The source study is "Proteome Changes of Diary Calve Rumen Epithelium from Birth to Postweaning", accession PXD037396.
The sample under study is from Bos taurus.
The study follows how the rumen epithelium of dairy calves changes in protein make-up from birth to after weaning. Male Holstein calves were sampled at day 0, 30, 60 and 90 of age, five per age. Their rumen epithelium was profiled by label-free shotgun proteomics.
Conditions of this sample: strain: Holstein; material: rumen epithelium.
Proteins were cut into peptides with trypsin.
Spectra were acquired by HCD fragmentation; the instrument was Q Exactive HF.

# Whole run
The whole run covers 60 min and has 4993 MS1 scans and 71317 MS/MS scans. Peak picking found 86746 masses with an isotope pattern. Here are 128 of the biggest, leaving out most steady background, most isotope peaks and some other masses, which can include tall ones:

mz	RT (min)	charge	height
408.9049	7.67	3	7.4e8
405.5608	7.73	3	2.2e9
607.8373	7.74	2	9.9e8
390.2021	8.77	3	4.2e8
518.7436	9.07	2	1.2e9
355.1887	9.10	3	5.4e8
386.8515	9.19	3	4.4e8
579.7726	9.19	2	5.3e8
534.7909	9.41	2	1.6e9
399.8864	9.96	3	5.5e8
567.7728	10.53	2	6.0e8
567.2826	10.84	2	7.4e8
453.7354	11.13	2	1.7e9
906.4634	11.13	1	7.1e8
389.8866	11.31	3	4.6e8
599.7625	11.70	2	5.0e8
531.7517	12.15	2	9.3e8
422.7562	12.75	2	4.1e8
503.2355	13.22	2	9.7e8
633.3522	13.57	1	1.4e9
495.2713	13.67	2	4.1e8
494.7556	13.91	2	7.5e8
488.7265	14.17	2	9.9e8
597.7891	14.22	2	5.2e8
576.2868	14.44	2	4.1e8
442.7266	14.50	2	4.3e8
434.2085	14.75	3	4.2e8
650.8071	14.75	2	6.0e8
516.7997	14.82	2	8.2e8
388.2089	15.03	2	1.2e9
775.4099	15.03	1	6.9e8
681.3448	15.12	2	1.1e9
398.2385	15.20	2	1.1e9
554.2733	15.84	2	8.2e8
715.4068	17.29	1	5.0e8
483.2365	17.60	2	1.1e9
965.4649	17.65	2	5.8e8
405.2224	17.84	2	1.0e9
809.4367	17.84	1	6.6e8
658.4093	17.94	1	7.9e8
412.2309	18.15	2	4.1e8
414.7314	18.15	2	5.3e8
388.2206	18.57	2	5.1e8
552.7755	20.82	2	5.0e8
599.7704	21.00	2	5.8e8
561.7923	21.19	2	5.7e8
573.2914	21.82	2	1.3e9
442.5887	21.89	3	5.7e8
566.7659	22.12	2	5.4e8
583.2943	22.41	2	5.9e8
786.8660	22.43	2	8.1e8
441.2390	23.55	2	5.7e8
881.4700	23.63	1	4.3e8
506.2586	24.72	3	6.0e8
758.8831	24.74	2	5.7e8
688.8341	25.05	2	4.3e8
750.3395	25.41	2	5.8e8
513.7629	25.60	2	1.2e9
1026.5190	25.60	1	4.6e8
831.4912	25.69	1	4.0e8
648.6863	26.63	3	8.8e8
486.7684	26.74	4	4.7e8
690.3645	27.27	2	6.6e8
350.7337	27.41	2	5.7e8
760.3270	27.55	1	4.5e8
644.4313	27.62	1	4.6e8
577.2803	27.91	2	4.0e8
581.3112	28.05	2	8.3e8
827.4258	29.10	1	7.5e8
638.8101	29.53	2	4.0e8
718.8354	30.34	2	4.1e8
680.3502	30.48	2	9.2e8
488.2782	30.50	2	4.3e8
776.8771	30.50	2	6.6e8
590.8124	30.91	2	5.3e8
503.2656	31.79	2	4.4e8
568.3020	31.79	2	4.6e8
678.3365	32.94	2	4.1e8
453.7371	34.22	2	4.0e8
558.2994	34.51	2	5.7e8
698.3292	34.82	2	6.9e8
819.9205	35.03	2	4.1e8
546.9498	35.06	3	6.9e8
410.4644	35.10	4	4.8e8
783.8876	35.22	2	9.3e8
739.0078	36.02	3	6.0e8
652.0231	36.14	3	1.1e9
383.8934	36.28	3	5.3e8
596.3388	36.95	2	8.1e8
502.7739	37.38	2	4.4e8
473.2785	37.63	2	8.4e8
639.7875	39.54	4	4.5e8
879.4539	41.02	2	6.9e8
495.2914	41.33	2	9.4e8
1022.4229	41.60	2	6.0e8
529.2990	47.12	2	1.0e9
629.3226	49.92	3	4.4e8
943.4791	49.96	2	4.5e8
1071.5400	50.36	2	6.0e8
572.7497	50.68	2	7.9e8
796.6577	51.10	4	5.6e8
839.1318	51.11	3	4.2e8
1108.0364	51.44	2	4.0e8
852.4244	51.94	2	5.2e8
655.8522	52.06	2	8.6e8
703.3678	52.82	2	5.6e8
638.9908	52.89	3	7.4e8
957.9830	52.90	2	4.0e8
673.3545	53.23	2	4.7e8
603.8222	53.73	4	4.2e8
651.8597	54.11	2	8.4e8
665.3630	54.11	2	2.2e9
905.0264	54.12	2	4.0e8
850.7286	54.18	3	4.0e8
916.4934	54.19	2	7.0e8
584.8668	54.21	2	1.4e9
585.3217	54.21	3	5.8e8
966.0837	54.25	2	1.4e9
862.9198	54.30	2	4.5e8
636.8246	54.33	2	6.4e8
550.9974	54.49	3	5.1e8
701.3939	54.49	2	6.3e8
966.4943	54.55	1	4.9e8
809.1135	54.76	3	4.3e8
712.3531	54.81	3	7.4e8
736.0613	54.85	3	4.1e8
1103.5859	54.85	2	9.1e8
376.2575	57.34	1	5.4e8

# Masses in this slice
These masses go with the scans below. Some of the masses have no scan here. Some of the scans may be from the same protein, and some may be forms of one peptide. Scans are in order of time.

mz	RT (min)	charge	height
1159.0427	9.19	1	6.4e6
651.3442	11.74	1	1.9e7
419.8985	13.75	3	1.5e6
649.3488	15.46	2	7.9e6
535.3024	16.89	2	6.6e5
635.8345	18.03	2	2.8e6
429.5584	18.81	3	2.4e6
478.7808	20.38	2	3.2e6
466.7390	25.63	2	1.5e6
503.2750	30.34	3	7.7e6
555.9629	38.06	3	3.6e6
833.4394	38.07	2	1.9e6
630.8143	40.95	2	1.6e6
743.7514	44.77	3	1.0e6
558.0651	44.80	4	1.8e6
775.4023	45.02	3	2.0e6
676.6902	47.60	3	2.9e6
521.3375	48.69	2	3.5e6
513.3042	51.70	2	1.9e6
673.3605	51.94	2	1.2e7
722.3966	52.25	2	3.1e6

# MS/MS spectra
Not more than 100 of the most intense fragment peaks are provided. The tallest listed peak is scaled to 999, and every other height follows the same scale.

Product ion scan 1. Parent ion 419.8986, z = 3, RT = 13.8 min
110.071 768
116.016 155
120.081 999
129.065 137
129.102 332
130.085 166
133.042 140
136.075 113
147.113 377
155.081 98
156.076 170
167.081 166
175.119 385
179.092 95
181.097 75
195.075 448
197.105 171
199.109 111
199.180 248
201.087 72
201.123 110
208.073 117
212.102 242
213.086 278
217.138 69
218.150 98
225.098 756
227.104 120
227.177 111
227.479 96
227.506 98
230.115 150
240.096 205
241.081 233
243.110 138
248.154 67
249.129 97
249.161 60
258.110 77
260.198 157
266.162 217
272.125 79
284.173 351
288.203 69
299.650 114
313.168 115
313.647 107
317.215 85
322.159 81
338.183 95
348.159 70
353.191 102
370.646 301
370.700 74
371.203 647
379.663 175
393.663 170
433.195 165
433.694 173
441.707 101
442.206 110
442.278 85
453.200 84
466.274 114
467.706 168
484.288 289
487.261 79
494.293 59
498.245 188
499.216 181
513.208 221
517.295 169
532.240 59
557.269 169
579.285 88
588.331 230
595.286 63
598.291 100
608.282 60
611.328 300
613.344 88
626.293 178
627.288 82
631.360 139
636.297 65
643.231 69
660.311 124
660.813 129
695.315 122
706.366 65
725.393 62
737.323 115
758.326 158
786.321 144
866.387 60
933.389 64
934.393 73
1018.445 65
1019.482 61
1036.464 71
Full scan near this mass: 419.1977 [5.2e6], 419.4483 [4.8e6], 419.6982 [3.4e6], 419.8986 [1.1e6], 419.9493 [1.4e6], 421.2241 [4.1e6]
Sequences that fit:
- ADKNQIAAEVAK (confidence 0.90)
From: Methionine--tRNA ligase, cytoplasmic (MARS1, Q2T9L8)
Labelled peaks: y1-H2O+ (129.10), y1-NH3+ (130.09), y1+ (147.11), y2-NH3+ (201.12), y2+ (218.15), y3+ (317.22), b7++ (371.20), y5+ (517.30), b5+ (557.27), y6+ (588.33)

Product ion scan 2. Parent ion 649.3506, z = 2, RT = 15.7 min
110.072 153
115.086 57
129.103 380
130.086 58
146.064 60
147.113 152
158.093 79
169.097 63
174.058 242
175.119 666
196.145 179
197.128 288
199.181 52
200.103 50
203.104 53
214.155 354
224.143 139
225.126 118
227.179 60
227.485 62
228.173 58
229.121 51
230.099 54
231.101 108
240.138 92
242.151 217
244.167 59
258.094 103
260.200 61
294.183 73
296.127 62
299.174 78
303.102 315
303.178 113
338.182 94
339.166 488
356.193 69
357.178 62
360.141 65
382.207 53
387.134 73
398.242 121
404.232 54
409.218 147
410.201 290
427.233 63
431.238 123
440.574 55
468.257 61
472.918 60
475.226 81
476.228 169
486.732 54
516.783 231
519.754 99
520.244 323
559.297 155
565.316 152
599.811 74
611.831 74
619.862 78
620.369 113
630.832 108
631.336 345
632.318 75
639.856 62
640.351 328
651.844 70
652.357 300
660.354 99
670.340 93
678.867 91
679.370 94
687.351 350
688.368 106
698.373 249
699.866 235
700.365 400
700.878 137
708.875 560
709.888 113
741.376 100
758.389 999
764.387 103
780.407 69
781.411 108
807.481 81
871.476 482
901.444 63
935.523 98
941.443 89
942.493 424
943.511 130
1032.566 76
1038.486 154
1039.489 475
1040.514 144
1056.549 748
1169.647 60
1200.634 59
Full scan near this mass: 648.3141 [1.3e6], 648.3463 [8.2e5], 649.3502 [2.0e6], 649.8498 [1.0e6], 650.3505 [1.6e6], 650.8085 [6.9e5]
Sequences that fit:
- QLNALAQQQQR (confidence 0.99)
From: Envoplakin (EVPL, E1B9N6)
Labelled peaks: y1-NH3+ (158.09), y1+ (175.12), AQ internal (200.10), a2+ (214.16), b2-H2O+ (224.14), b2-NH3+ (225.13), b2+ (242.15), LNA internal (299.17), y2+ (303.18), b3-H2O+ (338.18), b3-NH3+ (339.17), b3+ (356.19), b4-H2O+ (409.22), b4-NH3+ (410.20), b4+ (427.23), y3+ (431.24), y4+ (559.30), precursor-H2O++ (640.35), y5+ (687.35), y6-NH3+ (741.38), y6+ (758.39), y7+ (871.48), y9+ (1056.55), y10+ (1169.65)

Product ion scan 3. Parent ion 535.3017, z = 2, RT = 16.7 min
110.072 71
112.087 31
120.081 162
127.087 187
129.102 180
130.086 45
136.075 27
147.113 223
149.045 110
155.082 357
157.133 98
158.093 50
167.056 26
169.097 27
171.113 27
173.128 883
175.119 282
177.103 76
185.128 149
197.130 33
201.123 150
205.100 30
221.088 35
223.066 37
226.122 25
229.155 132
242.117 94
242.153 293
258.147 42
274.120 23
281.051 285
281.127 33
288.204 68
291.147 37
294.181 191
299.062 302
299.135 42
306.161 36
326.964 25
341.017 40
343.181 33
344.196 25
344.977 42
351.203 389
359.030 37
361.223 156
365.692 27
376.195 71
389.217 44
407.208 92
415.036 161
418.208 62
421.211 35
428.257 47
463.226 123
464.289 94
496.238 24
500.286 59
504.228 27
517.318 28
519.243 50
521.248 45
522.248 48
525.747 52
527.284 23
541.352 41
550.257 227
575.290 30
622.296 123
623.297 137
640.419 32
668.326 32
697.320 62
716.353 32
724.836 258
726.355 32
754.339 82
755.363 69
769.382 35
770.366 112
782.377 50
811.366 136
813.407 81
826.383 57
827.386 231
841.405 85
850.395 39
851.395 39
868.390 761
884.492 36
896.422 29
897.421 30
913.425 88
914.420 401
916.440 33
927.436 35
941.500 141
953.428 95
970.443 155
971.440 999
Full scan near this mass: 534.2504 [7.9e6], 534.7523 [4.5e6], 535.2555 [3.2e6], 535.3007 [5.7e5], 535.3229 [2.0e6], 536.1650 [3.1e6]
Sequences that fit:
- KGEDVLGPVR (confidence 0.90)
From: Methionine--tRNA ligase, cytoplasmic (MARS1, Q2T9L8)
Labelled peaks: imm R-NH3 (112.09), y1-NH3+ (158.09), b2-NH3+ (169.10), y1+ (175.12), y4+ (428.26), y5+ (541.35), y6+ (640.42), y8+ (884.49), y9+ (941.50)

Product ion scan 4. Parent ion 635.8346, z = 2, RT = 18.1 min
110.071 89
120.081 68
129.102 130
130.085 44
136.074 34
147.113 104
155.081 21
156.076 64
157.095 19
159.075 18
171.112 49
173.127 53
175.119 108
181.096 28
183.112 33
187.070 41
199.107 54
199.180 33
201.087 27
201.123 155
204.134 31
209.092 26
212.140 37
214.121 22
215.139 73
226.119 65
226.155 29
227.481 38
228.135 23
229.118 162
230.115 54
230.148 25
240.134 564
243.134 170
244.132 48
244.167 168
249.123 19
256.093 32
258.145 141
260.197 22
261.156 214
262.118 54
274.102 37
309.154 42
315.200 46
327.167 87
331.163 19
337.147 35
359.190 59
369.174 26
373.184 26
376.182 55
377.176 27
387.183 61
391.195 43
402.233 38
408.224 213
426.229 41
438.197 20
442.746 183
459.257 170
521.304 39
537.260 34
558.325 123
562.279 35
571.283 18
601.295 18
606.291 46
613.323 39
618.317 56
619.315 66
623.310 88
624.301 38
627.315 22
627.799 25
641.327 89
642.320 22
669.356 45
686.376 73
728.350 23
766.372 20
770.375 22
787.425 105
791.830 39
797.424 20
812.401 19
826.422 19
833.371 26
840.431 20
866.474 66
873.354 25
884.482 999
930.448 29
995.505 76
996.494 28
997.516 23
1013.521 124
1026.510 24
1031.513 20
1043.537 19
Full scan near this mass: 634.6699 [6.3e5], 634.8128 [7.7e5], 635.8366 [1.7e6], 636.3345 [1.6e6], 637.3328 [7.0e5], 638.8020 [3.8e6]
Sequences that fit:
- GSLEPTQVGSAPK (confidence 0.99)
From: Envoplakin (EVPL, E1B9N6)
Labelled peaks: y1-H2O+ (129.10), y1-NH3+ (130.09), y1+ (147.11), VG internal (157.10), SA internal (159.08), PT-CO internal (171.11), SL-CO internal (173.13), PT-H2O internal (181.10), SL-H2O internal (183.11), PT internal (199.11), SL internal (201.12), LE-CO internal (215.14), y2-H2O+ (226.16), QV internal (228.14), TQ internal (230.12), a3+ (230.15), b3-H2O+ (240.13), LE internal (243.13), y2+ (244.17), b3+ (258.15), PTQ-H2O internal (309.15), y3+ (315.20), PTQ internal (327.17), a4+ (359.19), b4-H2O+ (369.17), b4+ (387.18), y4+ (402.23), y9++ (442.75), y5+ (459.26), y6+ (558.33), precursor-NH3++ (627.32), y7-NH3+ (669.36), y7+ (686.38), y8+ (787.43), b8+ (812.40), y9-H2O+ (866.47), y9+ (884.48), y10-H2O+ (995.51), y10-NH3+ (996.49), y10+ (1013.52)

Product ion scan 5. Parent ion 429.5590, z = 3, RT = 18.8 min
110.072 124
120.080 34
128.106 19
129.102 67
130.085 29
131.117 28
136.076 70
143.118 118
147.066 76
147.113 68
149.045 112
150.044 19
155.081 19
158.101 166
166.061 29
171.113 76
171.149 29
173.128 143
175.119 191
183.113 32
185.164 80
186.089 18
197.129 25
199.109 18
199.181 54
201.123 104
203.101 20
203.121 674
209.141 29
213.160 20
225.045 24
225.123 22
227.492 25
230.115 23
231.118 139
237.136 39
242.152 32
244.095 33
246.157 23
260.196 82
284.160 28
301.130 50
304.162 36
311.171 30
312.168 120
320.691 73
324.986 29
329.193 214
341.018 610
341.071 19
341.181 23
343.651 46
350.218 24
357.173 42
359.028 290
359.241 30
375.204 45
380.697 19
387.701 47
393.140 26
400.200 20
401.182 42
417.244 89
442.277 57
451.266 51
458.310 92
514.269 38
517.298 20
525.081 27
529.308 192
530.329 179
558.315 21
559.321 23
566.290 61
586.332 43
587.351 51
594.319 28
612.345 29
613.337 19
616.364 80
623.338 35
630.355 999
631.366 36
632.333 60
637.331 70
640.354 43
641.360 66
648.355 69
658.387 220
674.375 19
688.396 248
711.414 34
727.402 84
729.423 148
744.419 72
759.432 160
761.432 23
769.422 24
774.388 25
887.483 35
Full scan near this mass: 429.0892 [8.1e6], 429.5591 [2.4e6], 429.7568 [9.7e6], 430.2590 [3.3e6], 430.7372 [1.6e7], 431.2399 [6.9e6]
Sequences that fit:
- YHVIHADIYR (confidence 0.90)
From: Methionine--tRNA ligase, cytoplasmic (MARS1, Q2T9L8)
Labelled peaks: imm H (110.07), imm Y (136.08), y1+ (175.12), b2+ (301.13), y9+++ (375.20), y6++ (387.70), b3+ (400.20), y3+ (451.27), y4+ (566.29), b5-H2O+ (632.33), y5+ (637.33), y6+ (774.39), y7+ (887.48)

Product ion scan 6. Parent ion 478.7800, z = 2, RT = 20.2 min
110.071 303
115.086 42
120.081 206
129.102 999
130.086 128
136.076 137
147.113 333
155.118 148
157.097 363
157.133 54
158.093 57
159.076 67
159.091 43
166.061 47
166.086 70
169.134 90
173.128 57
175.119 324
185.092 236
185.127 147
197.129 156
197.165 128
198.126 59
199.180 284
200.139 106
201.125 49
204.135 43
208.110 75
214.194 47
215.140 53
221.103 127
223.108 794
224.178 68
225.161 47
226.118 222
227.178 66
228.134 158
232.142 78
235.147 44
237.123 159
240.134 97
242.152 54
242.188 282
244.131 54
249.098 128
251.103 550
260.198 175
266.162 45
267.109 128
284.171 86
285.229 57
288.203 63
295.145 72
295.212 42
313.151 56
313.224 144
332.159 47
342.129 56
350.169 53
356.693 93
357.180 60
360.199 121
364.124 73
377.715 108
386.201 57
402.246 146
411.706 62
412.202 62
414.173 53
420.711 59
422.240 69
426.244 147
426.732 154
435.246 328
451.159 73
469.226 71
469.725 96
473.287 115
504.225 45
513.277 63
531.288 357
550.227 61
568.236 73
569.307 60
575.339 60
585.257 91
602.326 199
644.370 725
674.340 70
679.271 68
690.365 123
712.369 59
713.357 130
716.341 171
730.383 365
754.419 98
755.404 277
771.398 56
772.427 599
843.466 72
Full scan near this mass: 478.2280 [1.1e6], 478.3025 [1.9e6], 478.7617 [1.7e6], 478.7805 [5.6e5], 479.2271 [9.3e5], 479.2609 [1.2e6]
Sequences that fit:
- LLQEIQGR (confidence 0.90)
From: Envoplakin (EVPL, E1B9N6)
Labelled peaks: y1-NH3+ (158.09), y1+ (175.12), a2+ (199.18), b2+ (227.18), y2+ (232.14), y6-H2O++ (356.69), y6-NH3++ (357.18), y3+ (360.20), y7++ (422.24), y4+ (473.29), y5+ (602.33), y6-H2O+ (712.37), y6-NH3+ (713.36), y6+ (730.38), y7+ (843.47)

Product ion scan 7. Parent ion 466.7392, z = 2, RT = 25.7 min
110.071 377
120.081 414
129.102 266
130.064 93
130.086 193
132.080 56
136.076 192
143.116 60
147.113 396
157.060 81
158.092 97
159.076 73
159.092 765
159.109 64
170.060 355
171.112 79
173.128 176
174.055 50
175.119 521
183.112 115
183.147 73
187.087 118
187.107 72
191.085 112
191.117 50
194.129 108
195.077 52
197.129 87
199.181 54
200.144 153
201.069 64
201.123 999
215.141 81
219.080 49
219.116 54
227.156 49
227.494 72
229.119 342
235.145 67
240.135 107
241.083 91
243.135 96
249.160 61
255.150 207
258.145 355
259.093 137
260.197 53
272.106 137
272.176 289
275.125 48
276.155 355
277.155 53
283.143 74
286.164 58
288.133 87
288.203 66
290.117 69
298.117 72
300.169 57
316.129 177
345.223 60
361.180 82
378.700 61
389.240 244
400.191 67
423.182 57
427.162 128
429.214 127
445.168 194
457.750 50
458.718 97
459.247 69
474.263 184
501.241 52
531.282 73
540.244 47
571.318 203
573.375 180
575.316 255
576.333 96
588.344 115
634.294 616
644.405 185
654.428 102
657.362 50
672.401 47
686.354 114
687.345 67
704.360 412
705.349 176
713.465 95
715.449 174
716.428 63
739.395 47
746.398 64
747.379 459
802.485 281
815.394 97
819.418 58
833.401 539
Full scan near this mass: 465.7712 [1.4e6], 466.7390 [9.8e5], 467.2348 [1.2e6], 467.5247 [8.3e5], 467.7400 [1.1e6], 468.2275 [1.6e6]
Sequences that fit:
- VEEWLEK (confidence 0.99)
From: Methionine--tRNA ligase, cytoplasmic (MARS1, Q2T9L8)
Labelled peaks: y1-H2O+ (129.10), y1-NH3+ (130.09), y1+ (147.11), imm W (159.09), a2+ (201.12), b2+ (229.12), y2-H2O+ (258.15), y2+ (276.16), y3+ (389.24), EEW-H2O internal (427.16), EWL internal (429.21), EEW internal (445.17), y4+ (575.32), y5-H2O+ (686.35), y5-NH3+ (687.35), y5+ (704.36), y6-H2O+ (815.39), y6+ (833.40)

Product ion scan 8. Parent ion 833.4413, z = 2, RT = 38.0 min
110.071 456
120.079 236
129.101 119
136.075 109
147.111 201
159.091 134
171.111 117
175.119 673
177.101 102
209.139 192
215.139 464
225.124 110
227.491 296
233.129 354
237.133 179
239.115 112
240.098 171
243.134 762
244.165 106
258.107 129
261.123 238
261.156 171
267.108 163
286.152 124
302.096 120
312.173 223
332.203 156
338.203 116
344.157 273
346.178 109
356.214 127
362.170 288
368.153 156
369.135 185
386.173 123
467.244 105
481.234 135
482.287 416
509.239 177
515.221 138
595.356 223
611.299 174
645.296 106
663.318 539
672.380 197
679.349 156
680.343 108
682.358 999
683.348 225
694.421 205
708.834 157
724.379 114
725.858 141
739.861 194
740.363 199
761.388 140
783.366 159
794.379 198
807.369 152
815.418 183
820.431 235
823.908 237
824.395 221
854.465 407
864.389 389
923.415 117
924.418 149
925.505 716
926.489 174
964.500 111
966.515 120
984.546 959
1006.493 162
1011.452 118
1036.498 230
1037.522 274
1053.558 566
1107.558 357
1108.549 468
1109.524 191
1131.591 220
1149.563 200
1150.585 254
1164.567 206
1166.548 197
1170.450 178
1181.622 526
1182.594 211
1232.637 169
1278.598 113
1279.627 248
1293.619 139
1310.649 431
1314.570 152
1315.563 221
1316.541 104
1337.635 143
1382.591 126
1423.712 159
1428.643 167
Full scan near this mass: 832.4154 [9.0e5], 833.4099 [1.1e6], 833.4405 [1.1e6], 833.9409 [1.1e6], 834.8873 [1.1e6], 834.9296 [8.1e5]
Sequences that fit:
- ELLEQQAC[Carbamidomethyl]VLGLHR (confidence 0.99)
From: Envoplakin (EVPL, E1B9N6)
Labelled peaks: imm H (110.07), y1+ (175.12), a2+ (215.14), b2-H2O+ (225.12), b2+ (243.13), y2+ (312.17), b3-H2O+ (338.20), b3+ (356.21), b4-H2O+ (467.24), y4+ (482.29), y5+ (595.36), y7+ (854.47), y8+ (925.51), y9+ (1053.56), y10+ (1181.62), y11-NH3+ (1293.62), y11+ (1310.65)

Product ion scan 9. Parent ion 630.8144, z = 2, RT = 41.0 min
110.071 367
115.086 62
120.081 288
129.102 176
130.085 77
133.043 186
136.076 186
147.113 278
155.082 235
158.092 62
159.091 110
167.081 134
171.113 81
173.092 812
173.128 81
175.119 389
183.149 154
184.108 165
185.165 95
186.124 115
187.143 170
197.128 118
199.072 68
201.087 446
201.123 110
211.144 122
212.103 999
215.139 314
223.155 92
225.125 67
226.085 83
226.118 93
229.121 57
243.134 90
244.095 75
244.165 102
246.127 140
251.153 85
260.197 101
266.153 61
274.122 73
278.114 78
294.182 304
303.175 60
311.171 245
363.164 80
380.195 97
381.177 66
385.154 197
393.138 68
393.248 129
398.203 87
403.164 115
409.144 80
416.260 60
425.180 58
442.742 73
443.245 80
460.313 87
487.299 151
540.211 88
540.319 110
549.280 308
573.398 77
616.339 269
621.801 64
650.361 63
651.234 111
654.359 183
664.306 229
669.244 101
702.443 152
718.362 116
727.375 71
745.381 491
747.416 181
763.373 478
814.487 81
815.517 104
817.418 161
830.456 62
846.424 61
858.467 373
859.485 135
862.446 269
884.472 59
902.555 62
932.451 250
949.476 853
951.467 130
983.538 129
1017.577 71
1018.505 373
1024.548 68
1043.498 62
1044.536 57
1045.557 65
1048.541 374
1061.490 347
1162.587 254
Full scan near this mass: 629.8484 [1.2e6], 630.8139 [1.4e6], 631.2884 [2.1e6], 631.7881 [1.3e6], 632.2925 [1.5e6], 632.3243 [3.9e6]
Sequences that fit:
- ELC[Carbamidomethyl]LEEALQR (confidence 0.99)
From: Ethylmalonyl-CoA decarboxylase (ECHDC1, Q2HJD5)
Labelled peaks: imm C(cam) (133.04), y1-NH3+ (158.09), y1+ (175.12), a2+ (215.14), b2-H2O+ (225.13), b2+ (243.13), y2+ (303.18), b3-H2O+ (385.15), b3+ (403.16), y3+ (416.26), y4+ (487.30), y5+ (616.34), y6-H2O+ (727.38), y6+ (745.38), y7+ (858.47), y8+ (1018.51)
Probable co-eluting peptide: AEEDYNFVFK [z=2] - y1+ (147.11), b2+ (201.09), y2+ (294.18), y3+ (393.25), y4+ (540.32), y5+ (654.36), y6+ (817.42), y7+ (932.45), y8+ (1061.49)

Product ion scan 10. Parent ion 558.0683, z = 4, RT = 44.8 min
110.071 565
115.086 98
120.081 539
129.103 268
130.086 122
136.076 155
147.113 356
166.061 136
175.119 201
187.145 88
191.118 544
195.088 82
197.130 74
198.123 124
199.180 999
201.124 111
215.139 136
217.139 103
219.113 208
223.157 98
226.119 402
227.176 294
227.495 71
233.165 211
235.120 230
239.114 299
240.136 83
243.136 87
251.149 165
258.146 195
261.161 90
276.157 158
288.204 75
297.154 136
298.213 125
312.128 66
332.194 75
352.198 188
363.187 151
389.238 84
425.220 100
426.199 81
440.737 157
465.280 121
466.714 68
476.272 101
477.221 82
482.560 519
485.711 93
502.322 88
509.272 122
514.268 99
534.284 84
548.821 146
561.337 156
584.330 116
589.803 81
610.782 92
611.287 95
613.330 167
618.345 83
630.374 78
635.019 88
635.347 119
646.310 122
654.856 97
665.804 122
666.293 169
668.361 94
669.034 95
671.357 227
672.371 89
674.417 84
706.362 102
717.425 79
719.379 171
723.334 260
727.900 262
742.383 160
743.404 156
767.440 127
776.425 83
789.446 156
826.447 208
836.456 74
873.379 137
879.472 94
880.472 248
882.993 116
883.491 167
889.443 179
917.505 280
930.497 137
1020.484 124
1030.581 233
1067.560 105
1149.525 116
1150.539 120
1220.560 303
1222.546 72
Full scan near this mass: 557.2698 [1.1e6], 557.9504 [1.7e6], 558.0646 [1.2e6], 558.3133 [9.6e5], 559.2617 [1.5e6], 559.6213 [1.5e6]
Sequences that fit:
- LLTHITLELQHYHQLLEK (confidence 0.99)
From: Methionine--tRNA ligase, cytoplasmic (MARS1, Q2T9L8)
Labelled peaks: imm H (110.07), y1-H2O+ (129.10), y1-NH3+ (130.09), imm Y (136.08), y1+ (147.11), a2+ (199.18), b2+ (227.18), y2-H2O+ (258.15), y2+ (276.16), LTH internal (352.20), y3+ (389.24), b4+ (465.28), y4+ (502.32), y8++ (534.28), y9-NH3++ (589.80), y5+ (630.37), y10++ (654.86), y16+++ (668.36), y11++ (719.38), y6+ (767.44), y13++ (826.45), y14++ (882.99), y14++ iso1 (883.49), y7+ (930.50), y8+ (1067.56)
Probable co-eluting peptide: AFLSSHLQDLSTVVR [z=3] - y1+ (175.12), b2+ (219.11), b3+ (332.19), y5+ (561.34), y6+ (674.42), y7+ (789.45), y8+ (917.51), y9+ (1030.58)

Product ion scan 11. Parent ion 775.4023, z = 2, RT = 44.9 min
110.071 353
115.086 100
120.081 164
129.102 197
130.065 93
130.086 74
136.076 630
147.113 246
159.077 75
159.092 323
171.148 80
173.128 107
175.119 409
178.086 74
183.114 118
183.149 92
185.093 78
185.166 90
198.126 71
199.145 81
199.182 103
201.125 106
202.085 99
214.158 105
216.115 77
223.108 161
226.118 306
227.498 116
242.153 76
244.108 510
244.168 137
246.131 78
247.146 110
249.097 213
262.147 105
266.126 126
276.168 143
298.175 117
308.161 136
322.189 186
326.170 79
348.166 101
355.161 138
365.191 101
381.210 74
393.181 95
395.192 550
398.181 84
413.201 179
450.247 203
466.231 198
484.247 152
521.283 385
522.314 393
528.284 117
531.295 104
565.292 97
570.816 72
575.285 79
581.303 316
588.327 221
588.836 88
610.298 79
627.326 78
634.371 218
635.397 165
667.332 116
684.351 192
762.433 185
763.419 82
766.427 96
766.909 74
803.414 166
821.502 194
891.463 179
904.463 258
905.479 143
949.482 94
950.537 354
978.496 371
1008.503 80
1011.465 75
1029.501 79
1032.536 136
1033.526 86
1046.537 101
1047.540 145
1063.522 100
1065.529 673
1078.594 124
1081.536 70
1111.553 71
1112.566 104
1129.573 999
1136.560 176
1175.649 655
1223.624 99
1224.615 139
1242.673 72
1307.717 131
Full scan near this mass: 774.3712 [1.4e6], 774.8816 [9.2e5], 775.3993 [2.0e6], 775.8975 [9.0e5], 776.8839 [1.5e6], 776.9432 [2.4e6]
Sequences that fit:
- GWMPQESVLPHLR (confidence 0.99)
From: Envoplakin (EVPL, E1B9N6)
Labelled peaks: imm H (110.07), imm W (159.09), y1+ (175.12), a2+ (216.12), b2+ (244.11), PQE internal (355.16), y4+ (522.31), y9-NH3++ (531.30), y10++ (588.33), y5+ (635.40), y7+ (821.50), y8+ (950.54), b9-NH3+ (1011.47), y9+ (1078.59), y10+ (1175.65)

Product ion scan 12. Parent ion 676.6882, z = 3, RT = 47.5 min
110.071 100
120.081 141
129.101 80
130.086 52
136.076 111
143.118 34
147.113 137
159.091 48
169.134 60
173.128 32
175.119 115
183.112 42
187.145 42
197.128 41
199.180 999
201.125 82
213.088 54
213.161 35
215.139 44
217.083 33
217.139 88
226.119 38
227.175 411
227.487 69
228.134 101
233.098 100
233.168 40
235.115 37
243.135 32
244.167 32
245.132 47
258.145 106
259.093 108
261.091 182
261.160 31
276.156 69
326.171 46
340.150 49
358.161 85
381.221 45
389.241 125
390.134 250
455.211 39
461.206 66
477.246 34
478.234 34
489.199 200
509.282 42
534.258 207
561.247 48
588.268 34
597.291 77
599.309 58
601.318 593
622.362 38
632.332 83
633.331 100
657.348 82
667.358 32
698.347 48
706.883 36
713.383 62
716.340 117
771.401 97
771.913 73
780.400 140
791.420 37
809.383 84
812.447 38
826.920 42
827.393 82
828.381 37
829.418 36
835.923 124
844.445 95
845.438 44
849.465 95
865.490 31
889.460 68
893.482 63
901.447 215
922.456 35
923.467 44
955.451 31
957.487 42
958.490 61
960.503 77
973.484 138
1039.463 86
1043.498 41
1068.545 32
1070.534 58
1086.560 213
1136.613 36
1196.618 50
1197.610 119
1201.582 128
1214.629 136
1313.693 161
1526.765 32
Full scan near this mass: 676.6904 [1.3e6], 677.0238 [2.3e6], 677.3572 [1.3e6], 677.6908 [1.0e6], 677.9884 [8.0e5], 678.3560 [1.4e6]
Sequences that fit:
- IIMEEVVQLEKDPDLEK (confidence 0.99)
From: Envoplakin (EVPL, E1B9N6)
Labelled peaks: y1-H2O+ (129.10), y1-NH3+ (130.09), y1+ (147.11), a2+ (199.18), DP internal (213.09), LE-CO internal (215.14), b2+ (227.18), VQ internal (228.13), LE internal (243.14), IM internal (245.13), y2-H2O+ (258.15), EE internal (259.09), ME internal (261.09), y2+ (276.16), PDL internal (326.17), EEV-H2O internal (340.15), EEV internal (358.16), y3+ (389.24), MEE internal (390.13), PDLE internal (455.21), y8-H2O++ (478.23), MEEV internal (489.20), y10-NH3++ (599.31), y5+ (601.32), y11++ (657.35), y6-H2O+ (698.35), y12++ (706.88), y6+ (716.34), y13++ (771.40), y14-H2O++ (826.92), y14++ (835.92), y7+ (844.45), y15++ (901.45), y8+ (973.48), y9-H2O+ (1068.55), y9+ (1086.56), y10-H2O+ (1196.62), y10-NH3+ (1197.61), y10+ (1214.63), y11+ (1313.69)

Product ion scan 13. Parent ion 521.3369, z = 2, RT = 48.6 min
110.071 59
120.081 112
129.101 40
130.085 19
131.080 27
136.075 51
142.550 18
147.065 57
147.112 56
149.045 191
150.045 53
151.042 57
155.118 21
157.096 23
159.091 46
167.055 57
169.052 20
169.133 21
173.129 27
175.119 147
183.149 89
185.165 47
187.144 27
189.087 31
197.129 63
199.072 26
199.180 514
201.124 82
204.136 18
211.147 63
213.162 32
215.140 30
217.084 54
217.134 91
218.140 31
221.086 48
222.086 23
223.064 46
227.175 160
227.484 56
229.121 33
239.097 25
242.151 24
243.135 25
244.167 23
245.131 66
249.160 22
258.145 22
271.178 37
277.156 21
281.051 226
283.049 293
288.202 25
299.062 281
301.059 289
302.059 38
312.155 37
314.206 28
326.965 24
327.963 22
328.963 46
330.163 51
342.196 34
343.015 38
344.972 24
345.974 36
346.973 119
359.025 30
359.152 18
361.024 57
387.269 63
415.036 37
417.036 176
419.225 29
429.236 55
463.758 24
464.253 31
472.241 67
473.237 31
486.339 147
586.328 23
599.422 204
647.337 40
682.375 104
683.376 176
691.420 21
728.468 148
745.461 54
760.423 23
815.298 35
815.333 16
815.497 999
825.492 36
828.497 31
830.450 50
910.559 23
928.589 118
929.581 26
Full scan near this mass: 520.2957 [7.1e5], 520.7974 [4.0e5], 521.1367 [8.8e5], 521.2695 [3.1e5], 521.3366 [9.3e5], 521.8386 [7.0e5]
Sequences that fit:
- LLSELVVLR (confidence 0.99)
From: Envoplakin (EVPL, E1B9N6)
Labelled peaks: y1+ (175.12), a2+ (199.18), b2+ (227.18), y2-NH3+ (271.18), y2+ (288.20), LSE-H2O internal (312.16), b3+ (314.21), LSE internal (330.16), y3+ (387.27), SELV internal (429.24), y4+ (486.34), y5+ (599.42), y6+ (728.47), y7+ (815.50), y8+ (928.59)

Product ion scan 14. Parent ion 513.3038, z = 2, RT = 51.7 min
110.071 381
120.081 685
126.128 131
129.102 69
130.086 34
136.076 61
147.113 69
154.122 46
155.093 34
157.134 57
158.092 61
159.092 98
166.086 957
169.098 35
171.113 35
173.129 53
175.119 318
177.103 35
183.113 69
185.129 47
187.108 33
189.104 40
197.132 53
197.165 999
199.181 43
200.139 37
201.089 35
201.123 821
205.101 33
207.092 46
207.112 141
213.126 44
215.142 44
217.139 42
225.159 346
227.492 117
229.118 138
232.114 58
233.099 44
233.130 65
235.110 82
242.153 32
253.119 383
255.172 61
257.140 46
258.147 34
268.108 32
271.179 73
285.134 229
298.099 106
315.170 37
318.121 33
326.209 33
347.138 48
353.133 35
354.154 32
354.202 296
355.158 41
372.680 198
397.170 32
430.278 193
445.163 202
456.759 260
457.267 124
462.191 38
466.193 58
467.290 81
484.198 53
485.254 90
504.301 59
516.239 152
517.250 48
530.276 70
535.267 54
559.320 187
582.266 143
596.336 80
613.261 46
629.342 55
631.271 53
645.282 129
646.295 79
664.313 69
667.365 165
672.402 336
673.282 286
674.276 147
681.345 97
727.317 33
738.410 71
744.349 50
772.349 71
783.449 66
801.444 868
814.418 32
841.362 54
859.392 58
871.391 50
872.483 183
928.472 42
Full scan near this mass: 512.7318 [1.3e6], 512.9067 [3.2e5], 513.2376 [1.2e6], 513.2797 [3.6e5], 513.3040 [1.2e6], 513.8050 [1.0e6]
Sequences that fit:
- [Delta:H(2)C(2)]-VVELEAAIR (confidence 0.85)
From: Envoplakin (EVPL, E1B9N6)
Labelled peaks: y1-NH3+ (158.09), y1+ (175.12), a2+ (197.17), b2+ (225.16), y2-NH3+ (271.18), a3+ (326.21), b3+ (354.20), y4+ (430.28), b4+ (467.29), precursor-H2O++ (504.30), y5+ (559.32), b5+ (596.34), b6+ (667.37), y6+ (672.40), b7+ (738.41), y7+ (801.44)

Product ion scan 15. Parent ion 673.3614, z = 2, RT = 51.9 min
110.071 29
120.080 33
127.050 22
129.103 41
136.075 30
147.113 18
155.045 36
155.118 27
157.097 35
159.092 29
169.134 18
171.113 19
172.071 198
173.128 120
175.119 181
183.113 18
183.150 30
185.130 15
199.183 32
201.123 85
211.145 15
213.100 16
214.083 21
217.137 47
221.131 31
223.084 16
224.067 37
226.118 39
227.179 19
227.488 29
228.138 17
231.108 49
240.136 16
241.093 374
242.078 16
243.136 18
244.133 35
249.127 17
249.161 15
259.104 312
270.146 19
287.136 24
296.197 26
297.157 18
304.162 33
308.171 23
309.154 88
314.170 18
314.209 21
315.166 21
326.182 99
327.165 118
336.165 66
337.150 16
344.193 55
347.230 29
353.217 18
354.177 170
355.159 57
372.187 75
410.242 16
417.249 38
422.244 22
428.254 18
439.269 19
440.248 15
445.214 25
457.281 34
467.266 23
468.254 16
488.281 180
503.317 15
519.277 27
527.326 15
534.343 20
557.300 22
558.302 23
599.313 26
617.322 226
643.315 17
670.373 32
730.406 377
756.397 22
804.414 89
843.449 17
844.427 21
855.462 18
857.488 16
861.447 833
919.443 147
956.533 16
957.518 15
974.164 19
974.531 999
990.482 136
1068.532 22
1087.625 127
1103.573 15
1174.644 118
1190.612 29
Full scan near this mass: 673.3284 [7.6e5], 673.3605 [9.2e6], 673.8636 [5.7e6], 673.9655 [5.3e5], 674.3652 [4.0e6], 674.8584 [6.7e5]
Sequences that fit:
- GNSIIMLEALER (confidence 0.99)
From: Small nuclear ribonucleoprotein G (SNRPG, Q3ZBL0)
Labelled peaks: b2-NH3+ (155.05), b2+ (172.07), SI-CO internal (173.13), y1+ (175.12), SI-H2O internal (183.11), AL internal (185.13), SI internal (201.12), a3+ (231.11), b3-H2O+ (241.09), b3-NH3+ (242.08), b3+ (259.10), y2-NH3+ (287.14), SII-H2O internal (296.20), NSI-H2O internal (297.16), y2+ (304.16), LEA internal (314.17), SII internal (314.21), NSI internal (315.17), a4+ (344.19), b4-H2O+ (354.18), b4-NH3+ (355.16), b4+ (372.19), y3+ (417.25), MLEA internal (445.21), b5-H2O+ (467.27), y4+ (488.28), y5-H2O+ (599.31), y5+ (617.32), y6+ (730.41), y7-H2O+ (843.45), y7-NH3+ (844.43), y7+ (861.45), y8-H2O+ (956.53), y8-NH3+ (957.52), y8+ (974.53), y9+ (1087.63), y10+ (1174.64)

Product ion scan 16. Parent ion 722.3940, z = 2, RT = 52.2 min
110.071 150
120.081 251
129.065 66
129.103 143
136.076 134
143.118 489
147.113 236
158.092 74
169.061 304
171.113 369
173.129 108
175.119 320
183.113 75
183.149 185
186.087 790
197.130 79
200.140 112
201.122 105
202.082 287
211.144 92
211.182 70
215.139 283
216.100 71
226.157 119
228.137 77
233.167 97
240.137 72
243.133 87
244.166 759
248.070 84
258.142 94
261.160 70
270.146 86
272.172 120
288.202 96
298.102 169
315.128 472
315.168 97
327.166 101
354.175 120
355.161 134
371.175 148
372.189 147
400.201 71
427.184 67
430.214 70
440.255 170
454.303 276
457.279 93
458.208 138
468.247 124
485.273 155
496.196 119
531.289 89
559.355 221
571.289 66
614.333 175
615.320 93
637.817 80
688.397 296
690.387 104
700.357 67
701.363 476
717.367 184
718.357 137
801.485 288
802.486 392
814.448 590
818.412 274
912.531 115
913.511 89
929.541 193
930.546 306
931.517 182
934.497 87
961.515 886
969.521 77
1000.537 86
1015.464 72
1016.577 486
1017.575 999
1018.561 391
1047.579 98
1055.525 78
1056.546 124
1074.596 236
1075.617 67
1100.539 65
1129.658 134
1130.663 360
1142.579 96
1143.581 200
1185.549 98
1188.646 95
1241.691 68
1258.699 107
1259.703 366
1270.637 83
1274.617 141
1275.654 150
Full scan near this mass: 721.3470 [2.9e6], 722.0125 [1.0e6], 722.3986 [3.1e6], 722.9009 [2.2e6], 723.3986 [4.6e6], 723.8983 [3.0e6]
Sequences that fit:
- GQELSQLESAILR (confidence 0.99)
From: Envoplakin (EVPL, E1B9N6)
Labelled peaks: a2+ (158.09), b2-NH3+ (169.06), y1+ (175.12), b2+ (186.09), y2+ (288.20), b3-NH3+ (298.10), b3+ (315.13), y5+ (559.36), y6+ (688.40), y7+ (801.49), y8+ (929.54), y9+ (1016.58), y10+ (1129.66), y11+ (1258.70)

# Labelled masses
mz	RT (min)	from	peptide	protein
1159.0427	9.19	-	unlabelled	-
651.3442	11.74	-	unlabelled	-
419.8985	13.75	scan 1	ADKNQIAAEVAK	MARS1
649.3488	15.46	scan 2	QLNALAQQQQR	EVPL
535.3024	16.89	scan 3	KGEDVLGPVR	MARS1
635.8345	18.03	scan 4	GSLEPTQVGSAPK	EVPL
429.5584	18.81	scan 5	YHVIHADIYR	MARS1
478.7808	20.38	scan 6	LLQEIQGR	EVPL
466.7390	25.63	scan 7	VEEWLEK	MARS1
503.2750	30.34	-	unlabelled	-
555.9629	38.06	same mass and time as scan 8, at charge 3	ELLEQQAC[Carbamidomethyl]VLGLHR	EVPL
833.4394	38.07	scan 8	ELLEQQAC[Carbamidomethyl]VLGLHR	EVPL
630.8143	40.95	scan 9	ELC[Carbamidomethyl]LEEALQR	ECHDC1
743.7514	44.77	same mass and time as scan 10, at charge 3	LLTHITLELQHYHQLLEK	MARS1
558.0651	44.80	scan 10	LLTHITLELQHYHQLLEK	MARS1
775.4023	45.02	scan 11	GWMPQESVLPHLR	EVPL
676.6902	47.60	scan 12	IIMEEVVQLEKDPDLEK	EVPL
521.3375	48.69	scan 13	LLSELVVLR	EVPL
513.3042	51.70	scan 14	[Delta:H(2)C(2)]-VVELEAAIR	EVPL
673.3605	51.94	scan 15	GNSIIMLEALER	SNRPG
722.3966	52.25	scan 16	GQELSQLESAILR	EVPL

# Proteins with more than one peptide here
- Scans 1, 3, 5, 7 and 10: 5 peptides of Methionine--tRNA ligase, cytoplasmic (MARS1, Q2T9L8). These scans cover residues 109-118, 336-345, 461-467, 681-698 and 862-873 of its 898 residues.
- Scans 2, 4, 6, 8, 11, 12, 13, 14 and 16: 9 peptides of Envoplakin (EVPL, E1B9N6). These scans cover residues 238-248, 675-688, 787-794, 824-836, 1114-1122, 1228-1236, 1444-1460, 1619-1631 and 1908-1920 of its 2017 residues.